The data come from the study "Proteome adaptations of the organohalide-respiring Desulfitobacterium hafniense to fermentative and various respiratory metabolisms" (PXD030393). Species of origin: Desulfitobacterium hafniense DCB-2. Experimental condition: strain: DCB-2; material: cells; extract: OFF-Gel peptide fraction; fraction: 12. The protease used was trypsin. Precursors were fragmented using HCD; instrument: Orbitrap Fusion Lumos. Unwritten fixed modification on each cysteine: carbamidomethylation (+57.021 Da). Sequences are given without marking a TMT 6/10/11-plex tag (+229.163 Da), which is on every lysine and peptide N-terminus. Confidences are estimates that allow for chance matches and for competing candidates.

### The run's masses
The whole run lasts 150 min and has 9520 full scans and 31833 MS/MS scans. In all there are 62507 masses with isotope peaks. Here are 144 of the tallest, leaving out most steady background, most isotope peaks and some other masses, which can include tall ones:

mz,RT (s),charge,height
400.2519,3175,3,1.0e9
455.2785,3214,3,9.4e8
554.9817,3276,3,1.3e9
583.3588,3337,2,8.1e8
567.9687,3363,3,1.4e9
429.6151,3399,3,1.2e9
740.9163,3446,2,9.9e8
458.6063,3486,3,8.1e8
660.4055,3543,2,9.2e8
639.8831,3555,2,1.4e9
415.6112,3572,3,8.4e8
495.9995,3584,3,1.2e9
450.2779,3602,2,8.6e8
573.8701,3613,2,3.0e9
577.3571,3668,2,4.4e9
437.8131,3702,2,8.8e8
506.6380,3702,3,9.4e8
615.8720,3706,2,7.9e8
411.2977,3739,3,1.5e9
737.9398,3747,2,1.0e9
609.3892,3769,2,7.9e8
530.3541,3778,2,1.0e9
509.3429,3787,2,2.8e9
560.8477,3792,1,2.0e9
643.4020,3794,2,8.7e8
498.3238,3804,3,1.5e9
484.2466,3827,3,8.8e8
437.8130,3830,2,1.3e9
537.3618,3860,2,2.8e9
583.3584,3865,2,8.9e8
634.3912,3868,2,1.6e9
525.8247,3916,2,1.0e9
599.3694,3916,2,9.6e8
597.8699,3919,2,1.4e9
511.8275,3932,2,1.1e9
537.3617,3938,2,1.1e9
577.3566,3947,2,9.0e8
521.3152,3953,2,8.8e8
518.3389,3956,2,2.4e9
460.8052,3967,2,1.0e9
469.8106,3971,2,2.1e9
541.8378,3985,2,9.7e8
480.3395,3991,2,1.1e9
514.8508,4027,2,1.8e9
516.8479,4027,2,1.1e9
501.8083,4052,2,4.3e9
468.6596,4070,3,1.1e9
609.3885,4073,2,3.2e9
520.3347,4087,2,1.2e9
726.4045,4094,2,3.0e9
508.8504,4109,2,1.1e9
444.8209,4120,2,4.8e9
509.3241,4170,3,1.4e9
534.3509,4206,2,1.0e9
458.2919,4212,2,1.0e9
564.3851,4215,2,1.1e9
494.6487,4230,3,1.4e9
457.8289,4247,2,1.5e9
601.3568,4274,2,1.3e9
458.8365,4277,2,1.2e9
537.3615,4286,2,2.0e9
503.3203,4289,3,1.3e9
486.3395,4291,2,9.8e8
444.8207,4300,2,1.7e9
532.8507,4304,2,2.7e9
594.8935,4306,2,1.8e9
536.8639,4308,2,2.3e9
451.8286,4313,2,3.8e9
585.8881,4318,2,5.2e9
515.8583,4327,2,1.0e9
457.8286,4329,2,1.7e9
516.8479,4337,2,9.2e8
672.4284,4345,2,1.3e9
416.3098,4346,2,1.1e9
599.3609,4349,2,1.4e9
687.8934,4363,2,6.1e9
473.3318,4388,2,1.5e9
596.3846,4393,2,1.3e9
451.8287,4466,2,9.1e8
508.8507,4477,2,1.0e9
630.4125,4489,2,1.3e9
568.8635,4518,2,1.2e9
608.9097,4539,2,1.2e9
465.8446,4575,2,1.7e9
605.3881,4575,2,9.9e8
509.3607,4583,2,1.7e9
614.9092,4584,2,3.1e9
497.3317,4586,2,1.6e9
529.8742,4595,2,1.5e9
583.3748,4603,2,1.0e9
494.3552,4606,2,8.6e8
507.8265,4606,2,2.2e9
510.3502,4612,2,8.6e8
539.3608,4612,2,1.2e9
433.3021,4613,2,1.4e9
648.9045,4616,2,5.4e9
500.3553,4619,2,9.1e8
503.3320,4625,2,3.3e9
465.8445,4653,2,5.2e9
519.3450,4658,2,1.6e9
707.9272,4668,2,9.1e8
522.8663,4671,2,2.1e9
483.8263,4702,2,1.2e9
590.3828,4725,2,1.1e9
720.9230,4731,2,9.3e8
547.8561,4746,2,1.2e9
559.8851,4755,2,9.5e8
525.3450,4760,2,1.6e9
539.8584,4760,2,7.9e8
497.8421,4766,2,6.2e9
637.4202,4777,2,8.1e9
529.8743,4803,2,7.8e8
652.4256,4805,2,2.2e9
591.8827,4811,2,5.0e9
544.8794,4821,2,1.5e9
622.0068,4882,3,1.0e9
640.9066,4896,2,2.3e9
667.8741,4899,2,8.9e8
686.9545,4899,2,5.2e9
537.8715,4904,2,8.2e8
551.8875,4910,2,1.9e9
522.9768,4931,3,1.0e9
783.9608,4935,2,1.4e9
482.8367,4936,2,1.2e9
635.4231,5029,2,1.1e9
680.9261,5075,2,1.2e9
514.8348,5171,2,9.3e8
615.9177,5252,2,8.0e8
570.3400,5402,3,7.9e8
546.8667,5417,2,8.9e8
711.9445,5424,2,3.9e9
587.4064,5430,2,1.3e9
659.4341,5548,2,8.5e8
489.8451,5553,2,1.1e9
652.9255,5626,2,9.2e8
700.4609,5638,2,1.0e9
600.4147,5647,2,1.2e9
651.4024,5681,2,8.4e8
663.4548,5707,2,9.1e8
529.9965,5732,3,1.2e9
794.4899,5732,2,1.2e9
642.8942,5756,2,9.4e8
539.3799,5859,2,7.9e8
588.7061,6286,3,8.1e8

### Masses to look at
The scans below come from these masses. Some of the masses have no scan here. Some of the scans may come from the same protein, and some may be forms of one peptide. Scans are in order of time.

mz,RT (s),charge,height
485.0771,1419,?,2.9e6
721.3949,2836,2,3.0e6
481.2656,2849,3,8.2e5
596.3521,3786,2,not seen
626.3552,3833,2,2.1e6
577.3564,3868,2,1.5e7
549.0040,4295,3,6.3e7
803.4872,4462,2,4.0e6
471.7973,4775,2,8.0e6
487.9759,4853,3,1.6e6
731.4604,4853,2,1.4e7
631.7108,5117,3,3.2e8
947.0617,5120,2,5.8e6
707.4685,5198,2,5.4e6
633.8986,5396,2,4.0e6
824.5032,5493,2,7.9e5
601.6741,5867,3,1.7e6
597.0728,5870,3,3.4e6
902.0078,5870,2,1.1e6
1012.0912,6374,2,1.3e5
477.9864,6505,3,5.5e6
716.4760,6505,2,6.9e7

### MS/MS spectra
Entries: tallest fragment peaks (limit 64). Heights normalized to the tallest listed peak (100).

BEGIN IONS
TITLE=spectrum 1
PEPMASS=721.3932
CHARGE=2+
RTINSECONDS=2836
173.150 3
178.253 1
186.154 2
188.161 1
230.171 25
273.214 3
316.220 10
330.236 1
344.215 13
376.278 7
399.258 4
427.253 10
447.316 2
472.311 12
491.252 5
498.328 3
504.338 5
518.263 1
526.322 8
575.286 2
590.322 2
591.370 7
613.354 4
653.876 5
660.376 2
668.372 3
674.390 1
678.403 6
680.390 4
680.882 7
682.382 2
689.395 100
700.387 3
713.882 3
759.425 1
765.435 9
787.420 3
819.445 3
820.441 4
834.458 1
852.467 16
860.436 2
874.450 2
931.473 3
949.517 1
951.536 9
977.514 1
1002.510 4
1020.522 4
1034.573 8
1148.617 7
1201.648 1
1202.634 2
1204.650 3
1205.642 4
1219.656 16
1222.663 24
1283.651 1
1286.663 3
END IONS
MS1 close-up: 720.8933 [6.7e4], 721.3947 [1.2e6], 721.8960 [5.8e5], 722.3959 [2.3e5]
Candidates:
#1 NM(ox)VSSSSGAK - 99%
Peak annotations:
* 376.278 = y1
* 447.316 = y2
* 504.338 = y3
* 591.370 = y4
* 678.403 = y5
* 765.435 = y6
* 852.467 = y7
* 951.536 = y8
* 344.215 = b1
* 491.252 = b2
* 590.322 = b3
* 834.458 = y7-H2O
* 1034.573 = y9-CH4SO
* 427.253 = b2-CH4SO
* 526.322 = b3-CH4SO
* 613.354 = b4-CH4SO
* 700.387 = b5-CH4SO
* 787.420 = b6-CH4SO
* 874.450 = b7-CH4SO
* 931.473 = b8-CH4SO
* 1002.510 = b9-CH4SO
* 316.220 = a1
* 689.395 = parent-CH4SO 2+
* 230.171 = cleaved tag

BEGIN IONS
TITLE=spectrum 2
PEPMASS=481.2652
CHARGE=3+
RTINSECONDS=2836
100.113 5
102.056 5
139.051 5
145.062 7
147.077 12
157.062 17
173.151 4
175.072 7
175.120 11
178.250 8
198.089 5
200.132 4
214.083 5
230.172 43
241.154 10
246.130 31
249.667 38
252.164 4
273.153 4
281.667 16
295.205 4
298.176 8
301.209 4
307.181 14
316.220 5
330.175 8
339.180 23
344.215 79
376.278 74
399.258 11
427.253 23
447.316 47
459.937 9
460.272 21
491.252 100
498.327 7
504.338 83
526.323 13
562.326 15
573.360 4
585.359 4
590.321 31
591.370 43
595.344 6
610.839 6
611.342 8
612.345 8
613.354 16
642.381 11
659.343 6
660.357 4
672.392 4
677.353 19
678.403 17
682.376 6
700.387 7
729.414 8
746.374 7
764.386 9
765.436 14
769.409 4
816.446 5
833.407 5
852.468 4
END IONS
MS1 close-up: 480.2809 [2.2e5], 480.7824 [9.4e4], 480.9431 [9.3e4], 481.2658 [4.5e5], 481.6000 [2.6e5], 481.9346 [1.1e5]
Same neutral mass as scan 1, in a different charge state and at about the same time. Shared peaks include scan 1's b3, y1, y2, y3, y4, y5, y6 and y7.
Candidates:
#1 NM(ox)VSSSSGAK - 99%
Peak annotations:
* 376.278 = y1
* 447.316 = y2
* 504.338 = y3
* 591.370 = y4
* 678.403 = y5
* 765.436 = y6
* 852.468 = y7
* 344.215 = b1
* 491.252 = b2
* 590.321 = b3
* 677.353 = b4
* 764.386 = b5
* 573.360 = y4-H2O
* 427.253 = b2-CH4SO
* 526.323 = b3-CH4SO
* 613.354 = b4-CH4SO
* 659.343 = b4-H2O
* 700.387 = b5-CH4SO
* 746.374 = b5-H2O
* 833.407 = b6-H2O
* 316.220 = a1
* 562.326 = a3
* 145.062 = SG internal
* 147.077 = SS-CO internal
* 157.062 = SS-H2O internal
* 175.072 = SS internal
* 230.172 = cleaved tag

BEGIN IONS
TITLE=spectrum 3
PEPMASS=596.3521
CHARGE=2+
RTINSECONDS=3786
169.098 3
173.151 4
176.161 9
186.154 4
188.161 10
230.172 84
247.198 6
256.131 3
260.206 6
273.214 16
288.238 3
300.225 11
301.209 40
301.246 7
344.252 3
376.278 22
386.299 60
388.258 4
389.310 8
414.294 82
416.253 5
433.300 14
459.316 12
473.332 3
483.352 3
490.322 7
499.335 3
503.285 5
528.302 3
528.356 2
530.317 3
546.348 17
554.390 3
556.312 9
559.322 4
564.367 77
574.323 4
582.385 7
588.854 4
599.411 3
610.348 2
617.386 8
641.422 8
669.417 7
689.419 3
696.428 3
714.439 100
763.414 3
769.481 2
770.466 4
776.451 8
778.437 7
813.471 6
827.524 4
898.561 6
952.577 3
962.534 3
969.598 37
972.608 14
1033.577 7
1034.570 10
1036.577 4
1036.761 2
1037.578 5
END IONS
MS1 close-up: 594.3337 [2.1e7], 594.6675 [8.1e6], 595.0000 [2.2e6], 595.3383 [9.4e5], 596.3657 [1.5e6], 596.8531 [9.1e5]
Candidates:
#1 WSAQGGK - 70%
Peak annotations:
* 376.278 = y1
* 433.300 = y2
* 490.322 = y3
* 689.419 = y5
* 776.451 = y6
* 416.253 = b1
* 503.285 = b2
* 574.323 = b3
* 556.312 = b3-H2O
* 388.258 = a1
* 230.172 = cleaved tag

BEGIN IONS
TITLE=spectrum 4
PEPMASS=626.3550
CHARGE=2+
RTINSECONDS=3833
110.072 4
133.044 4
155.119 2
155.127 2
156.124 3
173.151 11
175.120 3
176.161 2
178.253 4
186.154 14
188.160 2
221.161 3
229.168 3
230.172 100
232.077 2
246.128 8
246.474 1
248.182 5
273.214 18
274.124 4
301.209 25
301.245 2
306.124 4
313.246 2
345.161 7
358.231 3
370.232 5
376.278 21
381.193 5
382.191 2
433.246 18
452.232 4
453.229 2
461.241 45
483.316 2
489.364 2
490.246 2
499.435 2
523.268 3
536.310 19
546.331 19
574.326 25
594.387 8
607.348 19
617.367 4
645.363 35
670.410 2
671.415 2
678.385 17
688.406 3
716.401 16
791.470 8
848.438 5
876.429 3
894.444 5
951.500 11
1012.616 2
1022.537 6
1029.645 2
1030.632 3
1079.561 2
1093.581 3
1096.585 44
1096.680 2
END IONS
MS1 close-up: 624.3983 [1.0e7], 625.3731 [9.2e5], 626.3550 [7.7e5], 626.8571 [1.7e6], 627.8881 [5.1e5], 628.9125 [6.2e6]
Candidates:
#1 ACLAACK - 99%
Peak annotations:
* 376.278 = y1
* 536.310 = y2
* 607.348 = y3
* 678.385 = y4
* 791.470 = y5
* 951.500 = y6
* 301.209 = b1
* 461.241 = b2
* 574.326 = b3
* 645.363 = b4
* 716.401 = b5
* 876.429 = b6
* 273.214 = a1
* 433.246 = a2
* 546.331 = a3
* 617.367 = a4
* 688.406 = a5
* 848.438 = a6
* 232.077 = AC internal
* 246.128 = CL-CO internal
* 274.124 = CL internal
* 345.161 = CLA internal
* 133.044 = imm C(cam)
* 230.172 = cleaved tag

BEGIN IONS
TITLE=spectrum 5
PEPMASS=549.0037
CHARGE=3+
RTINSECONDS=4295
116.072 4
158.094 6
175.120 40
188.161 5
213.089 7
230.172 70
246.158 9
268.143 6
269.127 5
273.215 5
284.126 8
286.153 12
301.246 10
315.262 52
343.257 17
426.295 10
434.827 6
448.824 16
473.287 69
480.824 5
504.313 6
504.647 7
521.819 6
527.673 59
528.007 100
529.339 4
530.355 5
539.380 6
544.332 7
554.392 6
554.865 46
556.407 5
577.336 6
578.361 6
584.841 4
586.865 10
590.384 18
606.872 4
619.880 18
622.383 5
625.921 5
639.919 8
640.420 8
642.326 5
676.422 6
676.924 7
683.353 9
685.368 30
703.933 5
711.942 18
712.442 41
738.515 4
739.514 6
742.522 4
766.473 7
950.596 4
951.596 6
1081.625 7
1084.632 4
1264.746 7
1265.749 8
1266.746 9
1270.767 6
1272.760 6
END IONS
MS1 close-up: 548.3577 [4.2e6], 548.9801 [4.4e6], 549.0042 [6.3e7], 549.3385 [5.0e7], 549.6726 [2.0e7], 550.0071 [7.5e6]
Candidates:
#1 IM(ox)LKPDAVQR - 99%
Peak annotations:
* 175.120 = y1
* 473.287 = y4
* 685.368 = y6
* 521.819 = y7 2+
* 578.361 = y8 2+
* 343.257 = b1
* 480.824 = b4 2+
* 586.865 = b6 2+
* 622.383 = b7 2+
* 158.094 = y1-NH3
* 286.153 = y2-NH3
* 426.295 = b2-CH4SO
* 539.380 = b3-CH4SO
* 315.262 = a1
* 527.673 = parent-CH4SO 3+
* 284.126 = PDA internal
* 230.172 = cleaved tag
* 528.007 = parent-CH4SO 3+ M+1

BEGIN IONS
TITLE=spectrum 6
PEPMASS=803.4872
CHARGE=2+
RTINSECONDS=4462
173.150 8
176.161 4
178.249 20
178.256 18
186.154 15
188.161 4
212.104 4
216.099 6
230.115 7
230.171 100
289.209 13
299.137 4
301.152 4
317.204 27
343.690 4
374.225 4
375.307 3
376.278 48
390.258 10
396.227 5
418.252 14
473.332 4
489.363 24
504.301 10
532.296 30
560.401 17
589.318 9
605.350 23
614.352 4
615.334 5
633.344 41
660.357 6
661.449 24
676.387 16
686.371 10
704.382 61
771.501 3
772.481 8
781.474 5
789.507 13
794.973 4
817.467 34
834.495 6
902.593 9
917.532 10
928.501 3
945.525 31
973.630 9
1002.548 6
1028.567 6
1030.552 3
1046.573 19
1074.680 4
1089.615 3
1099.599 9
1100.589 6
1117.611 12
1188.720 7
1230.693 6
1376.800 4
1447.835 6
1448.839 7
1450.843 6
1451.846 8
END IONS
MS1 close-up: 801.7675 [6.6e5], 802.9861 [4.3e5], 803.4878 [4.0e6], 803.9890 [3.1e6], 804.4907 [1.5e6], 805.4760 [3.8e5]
Candidates:
#1 STNTALQTAIK - 99%
Peak annotations:
* 376.278 = y1
* 489.363 = y2
* 560.401 = y3
* 661.449 = y4
* 789.507 = y5
* 902.593 = y6
* 973.630 = y7
* 1074.680 = y8
* 1188.720 = y9
* 317.204 = b1
* 418.252 = b2
* 532.296 = b3
* 633.344 = b4
* 704.382 = b5
* 817.467 = b6
* 945.525 = b7
* 1046.573 = b8
* 1117.611 = b9
* 1230.693 = b10
* 771.501 = y5-H2O
* 772.481 = y5-NH3
* 615.334 = b4-H2O
* 686.371 = b5-H2O
* 928.501 = b7-NH3
* 1028.567 = b8-H2O
* 1099.599 = b9-H2O
* 1100.589 = b9-NH3
* 289.209 = a1
* 390.258 = a2
* 504.301 = a3
* 605.350 = a4
* 676.387 = a5
* 917.532 = a7
* 1089.615 = a9
* 794.973 = parent-NH3 2+
* 212.104 = QT-H2O internal
* 216.099 = TN internal
* 230.115 = QT internal
* 301.152 = QTA internal
* 230.171 = cleaved tag

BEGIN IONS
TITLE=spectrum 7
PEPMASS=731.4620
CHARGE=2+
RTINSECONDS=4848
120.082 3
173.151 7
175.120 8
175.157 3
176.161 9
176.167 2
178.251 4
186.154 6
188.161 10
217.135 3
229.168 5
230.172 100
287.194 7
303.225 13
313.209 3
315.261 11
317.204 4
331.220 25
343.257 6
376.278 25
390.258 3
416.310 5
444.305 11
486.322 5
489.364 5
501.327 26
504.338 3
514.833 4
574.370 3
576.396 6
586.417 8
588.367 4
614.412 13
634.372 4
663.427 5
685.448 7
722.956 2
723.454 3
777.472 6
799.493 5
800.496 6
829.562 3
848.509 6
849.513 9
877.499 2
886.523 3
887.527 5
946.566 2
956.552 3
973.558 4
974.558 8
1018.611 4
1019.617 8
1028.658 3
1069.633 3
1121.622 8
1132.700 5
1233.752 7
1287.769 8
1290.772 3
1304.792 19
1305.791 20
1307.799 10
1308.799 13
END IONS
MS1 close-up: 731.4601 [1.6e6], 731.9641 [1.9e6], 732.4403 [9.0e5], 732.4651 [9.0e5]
Candidates:
#1 TLGIANSSIK - 99%
Peak annotations:
* 376.278 = y1
* 489.364 = y2
* 576.396 = y3
* 663.427 = y4
* 777.472 = y5
* 848.509 = y6
* 1018.611 = y8
* 331.220 = b1
* 444.305 = b2
* 501.327 = b3
* 614.412 = b4
* 685.448 = b5
* 799.493 = b6
* 886.523 = b7
* 973.558 = b8
* 303.225 = a1
* 416.310 = a2
* 586.417 = a4
* 230.172 = cleaved tag

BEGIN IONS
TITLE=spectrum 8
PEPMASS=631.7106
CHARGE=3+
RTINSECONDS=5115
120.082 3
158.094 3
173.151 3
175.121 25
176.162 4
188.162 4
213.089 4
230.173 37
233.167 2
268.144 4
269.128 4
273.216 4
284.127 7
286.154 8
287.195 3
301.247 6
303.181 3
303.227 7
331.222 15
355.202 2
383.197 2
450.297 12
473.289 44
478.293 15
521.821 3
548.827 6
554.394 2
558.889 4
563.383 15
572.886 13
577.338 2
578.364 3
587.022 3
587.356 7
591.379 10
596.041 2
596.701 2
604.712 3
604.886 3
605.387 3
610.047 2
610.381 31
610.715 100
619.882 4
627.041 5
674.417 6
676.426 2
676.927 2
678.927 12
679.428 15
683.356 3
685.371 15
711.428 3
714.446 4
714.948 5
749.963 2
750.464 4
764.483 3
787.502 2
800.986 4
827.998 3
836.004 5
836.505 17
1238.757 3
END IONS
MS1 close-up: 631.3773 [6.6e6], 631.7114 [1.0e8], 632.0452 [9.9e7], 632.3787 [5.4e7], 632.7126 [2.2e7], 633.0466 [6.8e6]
Compared with scan 5, the neutral mass is about 248.12 Da heavier. Shared peaks include that scan's y1, y4, y6, y7 2+ and y8 2+. Moved by the same mass, divided by the ion's charge: that scan's b1 to 591.379 (b3 here), b4 2+ to 604.886 (b6 2+ here).
Candidates:
#1 TFIM(ox)LKPDAVQR - 99%
Peak annotations:
* 175.121 = y1
* 303.181 = y2
* 473.289 = y4
* 685.371 = y6
* 521.821 = y7 2+
* 578.364 = y8 2+
* 331.222 = b1
* 478.293 = b2
* 591.379 = b3
* 604.886 = b6 2+
* 158.094 = y1-NH3
* 286.154 = y2-NH3
* 1238.757 = y9-CH4SO
* 674.417 = b4-CH4SO
* 787.502 = b5-CH4SO
* 303.227 = a1
* 450.297 = a2
* 563.383 = a3
* 610.381 = parent-CH4SO 3+
* 284.127 = PDA internal
* 383.197 = PDAV internal
* 120.082 = imm F
* 230.173 = cleaved tag
* 605.387 = b6 2+ M+1

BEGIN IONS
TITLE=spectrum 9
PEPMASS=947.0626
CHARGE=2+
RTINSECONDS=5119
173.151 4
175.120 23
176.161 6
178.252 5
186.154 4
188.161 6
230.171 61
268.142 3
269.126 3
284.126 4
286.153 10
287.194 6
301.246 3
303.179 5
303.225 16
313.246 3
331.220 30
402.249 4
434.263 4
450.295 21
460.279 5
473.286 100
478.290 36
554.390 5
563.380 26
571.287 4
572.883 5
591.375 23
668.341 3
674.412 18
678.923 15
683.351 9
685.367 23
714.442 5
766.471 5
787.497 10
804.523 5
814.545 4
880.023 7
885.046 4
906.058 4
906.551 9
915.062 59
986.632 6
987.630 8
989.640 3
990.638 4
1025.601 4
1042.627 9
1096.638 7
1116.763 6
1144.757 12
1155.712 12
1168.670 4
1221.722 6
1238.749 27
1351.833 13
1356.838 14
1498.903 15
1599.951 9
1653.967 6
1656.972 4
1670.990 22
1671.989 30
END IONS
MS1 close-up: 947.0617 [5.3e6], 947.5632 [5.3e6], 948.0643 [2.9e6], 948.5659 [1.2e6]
Same neutral mass as scan 8, at another charge and at about the same time. Recurring here: that scan's b1, b2, b3, y1, y2, y4 and y6.
Candidates:
#1 TFIM(ox)LKPDAVQR - 99%
Peak annotations:
* 175.120 = y1
* 303.179 = y2
* 402.249 = y3
* 473.286 = y4
* 685.367 = y6
* 1042.627 = y7
* 1155.712 = y8
* 331.220 = b1
* 478.290 = b2
* 591.375 = b3
* 286.153 = y2-NH3
* 571.287 = y5-NH3
* 668.341 = y6-NH3
* 1025.601 = y7-NH3
* 1238.749 = y9-CH4SO
* 1351.833 = y10-CH4SO
* 1498.903 = y11-CH4SO
* 460.279 = b2-H2O
* 674.412 = b4-CH4SO
* 787.497 = b5-CH4SO
* 1144.757 = b6-CH4SO
* 1356.838 = b8-CH4SO
* 303.225 = a1
* 450.295 = a2
* 563.380 = a3
* 915.062 = parent-CH4SO 2+
* 284.126 = PDA internal
* 230.171 = cleaved tag

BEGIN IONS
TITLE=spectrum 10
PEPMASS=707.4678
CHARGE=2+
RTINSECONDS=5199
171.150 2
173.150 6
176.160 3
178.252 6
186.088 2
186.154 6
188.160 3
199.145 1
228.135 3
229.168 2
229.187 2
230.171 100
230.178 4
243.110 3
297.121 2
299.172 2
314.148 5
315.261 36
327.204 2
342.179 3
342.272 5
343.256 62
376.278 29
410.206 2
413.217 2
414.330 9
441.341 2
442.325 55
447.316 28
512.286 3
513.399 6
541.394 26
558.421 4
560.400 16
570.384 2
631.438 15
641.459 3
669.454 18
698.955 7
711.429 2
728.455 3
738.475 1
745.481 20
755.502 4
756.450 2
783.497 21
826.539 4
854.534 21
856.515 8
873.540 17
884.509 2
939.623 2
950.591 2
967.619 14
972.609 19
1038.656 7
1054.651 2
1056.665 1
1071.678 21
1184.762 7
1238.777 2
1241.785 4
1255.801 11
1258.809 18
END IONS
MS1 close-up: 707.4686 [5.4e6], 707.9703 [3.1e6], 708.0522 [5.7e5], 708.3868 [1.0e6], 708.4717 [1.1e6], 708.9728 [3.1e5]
Candidates:
#1 IVVQNALAK - 99%
Peak annotations:
* 376.278 = y1
* 447.316 = y2
* 560.400 = y3
* 631.438 = y4
* 745.481 = y5
* 873.540 = y6
* 972.609 = y7
* 1071.678 = y8
* 343.256 = b1
* 442.325 = b2
* 541.394 = b3
* 669.454 = b4
* 783.497 = b5
* 854.534 = b6
* 967.619 = b7
* 1038.656 = b8
* 728.455 = y5-NH3
* 856.515 = y6-NH3
* 1054.651 = y8-NH3
* 950.591 = b7-NH3
* 315.261 = a1
* 414.330 = a2
* 513.399 = a3
* 641.459 = a4
* 755.502 = a5
* 826.539 = a6
* 939.623 = a7
* 698.955 = parent-NH3 2+
* 171.150 = VV-CO internal
* 186.088 = NA internal
* 199.145 = VV internal
* 228.135 = VQ internal
* 243.110 = QN internal
* 299.172 = NAL internal
* 314.148 = QNA internal
* 327.204 = VVQ internal
* 342.179 = VQN internal
* 413.217 = VQNA internal
* 230.171 = cleaved tag

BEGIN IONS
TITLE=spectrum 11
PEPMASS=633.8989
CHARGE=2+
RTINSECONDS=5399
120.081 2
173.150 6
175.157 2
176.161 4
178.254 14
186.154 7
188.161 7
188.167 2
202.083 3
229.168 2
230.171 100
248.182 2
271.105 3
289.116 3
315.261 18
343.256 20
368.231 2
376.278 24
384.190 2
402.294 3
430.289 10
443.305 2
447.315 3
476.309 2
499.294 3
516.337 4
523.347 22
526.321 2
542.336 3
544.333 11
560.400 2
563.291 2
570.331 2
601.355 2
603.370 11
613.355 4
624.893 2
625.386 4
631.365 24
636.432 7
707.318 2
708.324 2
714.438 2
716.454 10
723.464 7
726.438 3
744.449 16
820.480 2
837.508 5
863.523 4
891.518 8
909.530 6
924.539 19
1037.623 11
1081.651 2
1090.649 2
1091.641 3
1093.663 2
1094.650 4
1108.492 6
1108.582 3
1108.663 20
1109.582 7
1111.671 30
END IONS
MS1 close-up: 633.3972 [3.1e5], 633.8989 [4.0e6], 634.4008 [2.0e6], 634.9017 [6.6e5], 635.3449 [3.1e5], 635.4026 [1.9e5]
Candidates:
#1 LSNSLFK - 99%
Peak annotations:
* 376.278 = y1
* 523.347 = y2
* 636.432 = y3
* 723.464 = y4
* 837.508 = y5
* 924.539 = y6
* 343.256 = b1
* 430.289 = b2
* 544.333 = b3
* 631.365 = b4
* 744.449 = b5
* 891.518 = b6
* 820.480 = y5-NH3
* 526.321 = b3-H2O
* 613.355 = b4-H2O
* 726.438 = b5-H2O
* 315.261 = a1
* 402.294 = a2
* 516.337 = a3
* 603.370 = a4
* 716.454 = a5
* 863.523 = a6
* 624.893 = parent-H2O 2+
* 625.386 = parent-NH3 2+
* 202.083 = SN internal
* 271.105 = SNS-H2O internal
* 289.116 = SNS internal
* 120.081 = imm F
* 230.171 = cleaved tag

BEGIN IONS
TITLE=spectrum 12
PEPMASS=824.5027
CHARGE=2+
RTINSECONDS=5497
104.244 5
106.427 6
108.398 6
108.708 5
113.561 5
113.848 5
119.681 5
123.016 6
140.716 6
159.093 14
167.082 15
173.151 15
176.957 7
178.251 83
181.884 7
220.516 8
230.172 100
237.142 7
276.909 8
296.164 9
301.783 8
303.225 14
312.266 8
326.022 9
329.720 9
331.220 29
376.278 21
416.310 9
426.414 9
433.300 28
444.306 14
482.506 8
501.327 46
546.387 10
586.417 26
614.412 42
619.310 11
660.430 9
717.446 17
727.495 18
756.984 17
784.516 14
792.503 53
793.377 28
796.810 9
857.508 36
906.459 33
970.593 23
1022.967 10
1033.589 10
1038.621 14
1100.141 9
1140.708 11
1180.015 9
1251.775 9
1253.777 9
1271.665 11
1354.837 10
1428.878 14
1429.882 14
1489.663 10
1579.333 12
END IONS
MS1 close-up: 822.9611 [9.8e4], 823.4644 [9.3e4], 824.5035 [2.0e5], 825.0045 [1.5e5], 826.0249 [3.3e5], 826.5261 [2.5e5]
Candidates:
#1 TLGIIGM(ox)GNIGK - 99%
Peak annotations:
* 376.278 = y1
* 433.300 = y2
* 546.387 = y3
* 660.430 = y4
* 717.446 = y5
* 331.220 = b1
* 444.306 = b2
* 501.327 = b3
* 614.412 = b4
* 727.495 = b5
* 784.516 = b6
* 857.508 = y7-CH4SO
* 970.593 = y8-CH4SO
* 1140.708 = y10-CH4SO
* 1038.621 = b9-CH4SO
* 303.225 = a1
* 416.310 = a2
* 586.417 = a4
* 792.503 = parent-CH4SO 2+
* 230.172 = cleaved tag

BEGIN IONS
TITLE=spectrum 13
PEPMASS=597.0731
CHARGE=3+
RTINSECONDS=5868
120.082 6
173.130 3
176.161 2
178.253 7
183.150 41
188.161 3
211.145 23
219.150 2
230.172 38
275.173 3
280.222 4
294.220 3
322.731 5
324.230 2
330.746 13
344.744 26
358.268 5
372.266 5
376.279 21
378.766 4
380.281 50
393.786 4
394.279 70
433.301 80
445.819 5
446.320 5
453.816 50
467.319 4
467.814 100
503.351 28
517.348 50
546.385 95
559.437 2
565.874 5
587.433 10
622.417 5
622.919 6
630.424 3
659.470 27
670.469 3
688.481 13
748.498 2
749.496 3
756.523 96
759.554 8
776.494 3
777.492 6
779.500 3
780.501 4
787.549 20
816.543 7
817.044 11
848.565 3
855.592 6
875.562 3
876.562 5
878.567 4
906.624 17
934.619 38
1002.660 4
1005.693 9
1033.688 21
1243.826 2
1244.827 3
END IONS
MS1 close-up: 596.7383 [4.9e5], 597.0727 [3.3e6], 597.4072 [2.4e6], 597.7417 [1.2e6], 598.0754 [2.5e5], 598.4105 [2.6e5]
Candidates:
#1 KTVFVPIIGK - 99%
Peak annotations:
* 376.279 = y1
* 433.301 = y2
* 546.385 = y3
* 659.470 = y4
* 756.523 = y5
* 378.766 = y5 2+
* 855.592 = y6
* 1002.660 = y7
* 587.433 = b1
* 294.220 = b1 2+
* 688.481 = b2
* 344.744 = b2 2+
* 787.549 = b3
* 394.279 = b3 2+
* 934.619 = b4
* 467.814 = b4 2+
* 1033.688 = b5
* 517.348 = b5 2+
* 565.874 = b6 2+
* 1243.826 = b7
* 622.417 = b7 2+
* 358.268 = y1-H2O
* 670.469 = b2-H2O
* 559.437 = a1
* 759.554 = a3
* 906.624 = a4
* 1005.693 = a5
* 183.150 = PI-CO internal
* 211.145 = PI internal
* 324.230 = PII internal
* 120.082 = imm F
* 230.172 = cleaved tag
* 622.919 = b7 2+ M+1
* 1244.827 = b7 M+1

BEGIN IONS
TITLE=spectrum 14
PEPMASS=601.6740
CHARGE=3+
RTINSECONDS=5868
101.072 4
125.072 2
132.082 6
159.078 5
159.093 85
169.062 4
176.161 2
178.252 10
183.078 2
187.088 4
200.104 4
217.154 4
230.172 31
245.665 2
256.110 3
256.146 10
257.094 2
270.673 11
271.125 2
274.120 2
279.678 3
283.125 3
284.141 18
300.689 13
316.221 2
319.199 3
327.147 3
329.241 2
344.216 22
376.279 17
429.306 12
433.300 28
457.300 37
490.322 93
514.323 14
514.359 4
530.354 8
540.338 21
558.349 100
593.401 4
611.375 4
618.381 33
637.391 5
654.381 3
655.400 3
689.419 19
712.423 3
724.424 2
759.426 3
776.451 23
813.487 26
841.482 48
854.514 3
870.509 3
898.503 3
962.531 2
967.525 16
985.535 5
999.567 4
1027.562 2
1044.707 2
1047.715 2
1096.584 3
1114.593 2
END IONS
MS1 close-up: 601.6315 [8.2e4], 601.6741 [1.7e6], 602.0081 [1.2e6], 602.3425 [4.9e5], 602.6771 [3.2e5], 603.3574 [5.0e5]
Candidates:
#1 NLTPWWSAQGGK - 99%
Peak annotations:
* 376.279 = y1
* 433.300 = y2
* 217.154 = y2 2+
* 490.322 = y3
* 245.665 = y3 2+
* 618.381 = y4
* 689.419 = y5
* 776.451 = y6
* 962.531 = y7
* 344.216 = b1
* 457.300 = b2
* 558.349 = b3
* 655.400 = b4
* 841.482 = b5
* 1027.562 = b6
* 1114.593 = b7
* 759.426 = y6-NH3
* 540.338 = b3-H2O
* 637.391 = b4-H2O
* 1096.584 = b7-H2O
* 316.221 = a1
* 429.306 = a2
* 530.354 = a3
* 813.487 = a5
* 999.567 = a6
* 159.078 = SA internal
* 200.104 = AQ internal
* 256.110 = WS-H2O internal
* 256.146 = PW-CO internal
* 274.120 = WS internal
* 284.141 = PW internal
* 101.072 = imm Q
* 159.093 = imm W
* 230.172 = cleaved tag

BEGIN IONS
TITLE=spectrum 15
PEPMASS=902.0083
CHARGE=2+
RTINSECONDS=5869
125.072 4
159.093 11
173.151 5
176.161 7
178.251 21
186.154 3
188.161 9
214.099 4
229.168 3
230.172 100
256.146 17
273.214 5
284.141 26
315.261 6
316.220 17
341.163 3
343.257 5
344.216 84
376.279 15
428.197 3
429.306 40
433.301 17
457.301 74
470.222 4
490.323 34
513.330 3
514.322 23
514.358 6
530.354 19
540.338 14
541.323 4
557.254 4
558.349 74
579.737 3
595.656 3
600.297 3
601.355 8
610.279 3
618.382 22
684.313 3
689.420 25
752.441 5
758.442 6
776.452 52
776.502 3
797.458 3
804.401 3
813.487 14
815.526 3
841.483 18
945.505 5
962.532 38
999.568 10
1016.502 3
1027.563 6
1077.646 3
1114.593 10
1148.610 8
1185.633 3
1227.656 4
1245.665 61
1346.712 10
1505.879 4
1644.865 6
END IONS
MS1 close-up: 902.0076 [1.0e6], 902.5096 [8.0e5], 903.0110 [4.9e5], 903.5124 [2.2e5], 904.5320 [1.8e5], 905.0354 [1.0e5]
The same neutral mass as scan 14, at another charge and at about the same time. The peaks in common include that scan's b7, y1, y2, y3, y4, y5, y6 and y7.
Candidates:
#1 NLTPWWSAQGGK - 99%
Peak annotations:
* 376.279 = y1
* 433.301 = y2
* 490.323 = y3
* 618.382 = y4
* 689.420 = y5
* 776.452 = y6
* 962.532 = y7
* 1148.610 = y8
* 1245.665 = y9
* 1346.712 = y10
* 344.216 = b1
* 457.301 = b2
* 558.349 = b3
* 841.483 = b5
* 1027.563 = b6
* 1114.593 = b7
* 1185.633 = b8
* 601.355 = y4-NH3
* 758.442 = y6-H2O
* 945.505 = y7-NH3
* 1227.656 = y9-H2O
* 540.338 = b3-H2O
* 541.323 = b3-NH3
* 316.220 = a1
* 429.306 = a2
* 530.354 = a3
* 813.487 = a5
* 999.568 = a6
* 256.146 = PW-CO internal
* 284.141 = PW internal
* 470.222 = PWW internal
* 557.254 = PWWS internal
* 159.093 = imm W
* 230.172 = cleaved tag

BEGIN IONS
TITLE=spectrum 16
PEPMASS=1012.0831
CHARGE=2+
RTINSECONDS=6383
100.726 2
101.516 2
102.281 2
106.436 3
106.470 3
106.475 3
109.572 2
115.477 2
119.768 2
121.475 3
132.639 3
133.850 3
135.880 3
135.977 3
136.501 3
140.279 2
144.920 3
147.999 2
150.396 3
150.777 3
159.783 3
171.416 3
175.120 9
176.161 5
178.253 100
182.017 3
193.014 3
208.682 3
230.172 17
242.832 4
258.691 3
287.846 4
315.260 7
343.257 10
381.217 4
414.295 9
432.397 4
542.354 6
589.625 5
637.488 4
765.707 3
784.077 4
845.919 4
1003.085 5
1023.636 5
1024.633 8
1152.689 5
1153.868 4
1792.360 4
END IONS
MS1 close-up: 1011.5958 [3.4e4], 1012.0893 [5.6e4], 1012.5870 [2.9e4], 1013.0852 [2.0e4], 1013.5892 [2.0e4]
Candidates: unidentified

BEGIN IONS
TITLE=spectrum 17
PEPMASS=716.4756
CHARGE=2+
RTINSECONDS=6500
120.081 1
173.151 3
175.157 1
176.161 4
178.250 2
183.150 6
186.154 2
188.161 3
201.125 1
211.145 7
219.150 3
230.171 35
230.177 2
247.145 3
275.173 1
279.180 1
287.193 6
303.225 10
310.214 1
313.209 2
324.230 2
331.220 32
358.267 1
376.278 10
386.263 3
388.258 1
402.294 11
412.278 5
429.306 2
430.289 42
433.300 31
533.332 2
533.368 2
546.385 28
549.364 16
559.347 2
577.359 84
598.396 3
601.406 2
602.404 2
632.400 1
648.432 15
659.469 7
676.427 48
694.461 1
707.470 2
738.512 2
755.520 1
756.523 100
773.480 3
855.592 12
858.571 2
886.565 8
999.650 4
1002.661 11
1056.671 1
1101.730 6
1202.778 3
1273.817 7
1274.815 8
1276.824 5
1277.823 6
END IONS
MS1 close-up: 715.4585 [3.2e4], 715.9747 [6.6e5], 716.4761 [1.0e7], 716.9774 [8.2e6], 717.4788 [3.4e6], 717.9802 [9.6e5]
Against scan 13, this peptide measures about 357.26 Da lighter. Shared peaks include that scan's y1, y2, y3, y4, y5, y6 and y7. Shifted by that mass: scan 13's b2 to 331.220 (b1 here), b3 to 430.289 (b2 here), b4 to 577.359 (b3 here), b5 to 676.427 (b4 here), b7 to 886.565 (b6 here).
Candidates:
#1 TVFVPIIGK - 99%
Peak annotations:
* 376.278 = y1
* 433.300 = y2
* 546.385 = y3
* 659.469 = y4
* 756.523 = y5
* 855.592 = y6
* 1002.661 = y7
* 1101.730 = y8
* 331.220 = b1
* 430.289 = b2
* 577.359 = b3
* 676.427 = b4
* 773.480 = b5
* 886.565 = b6
* 999.650 = b7
* 1056.671 = b8
* 358.267 = y1-H2O
* 412.278 = b2-H2O
* 559.347 = b3-H2O
* 303.225 = a1
* 402.294 = a2
* 549.364 = a3
* 648.432 = a4
* 858.571 = a6
* 707.470 = parent-H2O 2+
* 183.150 = PI-CO internal
* 211.145 = PI internal
* 219.150 = VF-CO internal
* 247.145 = VF internal
* 310.214 = VPI internal
* 324.230 = PII internal
* 120.081 = imm F
* 230.171 = cleaved tag

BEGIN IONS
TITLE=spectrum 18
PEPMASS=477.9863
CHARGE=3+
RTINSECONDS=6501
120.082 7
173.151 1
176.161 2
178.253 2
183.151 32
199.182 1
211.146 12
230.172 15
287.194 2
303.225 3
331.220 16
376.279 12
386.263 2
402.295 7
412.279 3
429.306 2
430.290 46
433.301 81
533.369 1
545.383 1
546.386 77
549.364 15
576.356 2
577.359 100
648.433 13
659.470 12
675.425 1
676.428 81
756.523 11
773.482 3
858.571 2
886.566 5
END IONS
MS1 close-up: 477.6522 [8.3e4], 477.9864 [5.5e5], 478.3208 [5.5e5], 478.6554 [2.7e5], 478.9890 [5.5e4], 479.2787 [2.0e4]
Same neutral mass as scan 17, at another charge and at about the same time. Recurring here: that scan's b4, b5, b6, y1, y2, y3, y4 and y5.
Candidates:
#1 TVFVPIIGK - 99%
Peak annotations:
* 376.279 = y1
* 433.301 = y2
* 546.386 = y3
* 659.470 = y4
* 756.523 = y5
* 331.220 = b1
* 430.290 = b2
* 577.359 = b3
* 676.428 = b4
* 773.482 = b5
* 886.566 = b6
* 412.279 = b2-H2O
* 303.225 = a1
* 402.295 = a2
* 549.364 = a3
* 648.433 = a4
* 858.571 = a6
* 183.151 = PI-CO internal
* 211.146 = PI internal
* 120.082 = imm F
* 230.172 = cleaved tag

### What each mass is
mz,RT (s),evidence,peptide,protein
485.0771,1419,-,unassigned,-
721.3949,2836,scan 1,NM(ox)VSSSSGAK,"PAS modulated sigma54 specific transcriptional regulator, Fis family (B8FQL8)"
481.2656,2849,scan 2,NM(ox)VSSSSGAK,"PAS modulated sigma54 specific transcriptional regulator, Fis family (B8FQL8)"
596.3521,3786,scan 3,WSAQGGK (uncertain),"Extracellular solute-binding protein family 1 (B8FYW6), if the peptide is right"
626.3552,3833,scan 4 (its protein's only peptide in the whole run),ACLAACK,4Fe-4S ferredoxin iron-sulfur binding domain protein (B8G1C2) (rests on one peptide)
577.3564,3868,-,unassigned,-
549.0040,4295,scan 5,IM(ox)LKPDAVQR,ndk
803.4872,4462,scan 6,STNTALQTAIK,"PAS modulated sigma54 specific transcriptional regulator, Fis family (B8FQL8)"
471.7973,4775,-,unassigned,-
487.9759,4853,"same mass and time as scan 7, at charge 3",TLGIANSSIK,Extracellular solute-binding protein family 1 (B8FYW6)
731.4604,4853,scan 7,TLGIANSSIK,Extracellular solute-binding protein family 1 (B8FYW6)
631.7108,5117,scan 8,TFIM(ox)LKPDAVQR,ndk
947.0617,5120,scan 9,TFIM(ox)LKPDAVQR,ndk
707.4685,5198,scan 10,IVVQNALAK,"PAS modulated sigma54 specific transcriptional regulator, Fis family (B8FQL8)"
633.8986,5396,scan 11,LSNSLFK,"PAS modulated sigma54 specific transcriptional regulator, Fis family (B8FQL8)"
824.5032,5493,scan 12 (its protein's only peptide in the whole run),TLGIIGM(ox)GNIGK,D-isomer specific 2-hydroxyacid dehydrogenase NAD-binding (B8G282) (rests on one peptide)
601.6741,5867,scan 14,NLTPWWSAQGGK,Extracellular solute-binding protein family 1 (B8FYW6)
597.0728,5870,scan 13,KTVFVPIIGK,lexA
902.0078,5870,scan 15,NLTPWWSAQGGK,Extracellular solute-binding protein family 1 (B8FYW6)
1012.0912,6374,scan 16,unassigned,-
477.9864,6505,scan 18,TVFVPIIGK,lexA
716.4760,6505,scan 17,TVFVPIIGK,lexA

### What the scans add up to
- Scans 1, 2, 6, 10 and 11: 4 peptides of PAS modulated sigma54 specific transcriptional regulator, Fis family (Dhaf_1867, B8FQL8). These scans cover residues 239-256, 359-368 and 659-667 of its 697 residues.
- Scans 5, 8 and 9: 2 peptides of Nucleoside diphosphate kinase (ndk, B8FZD1). These scans cover residues 4-15 of its 149 residues.
- Scans 7, 14 and 15: 2 peptides of Extracellular solute-binding protein family 1 (Dhaf_4723, B8FYW6). These scans cover residues 185-196 and 280-289 of its 395 residues. Scan 3 may belong here too.
- Scans 13, 17 and 18: 2 peptides of LexA repressor (lexA, B8FWD3). These scans cover residues 80-89 of its 204 residues.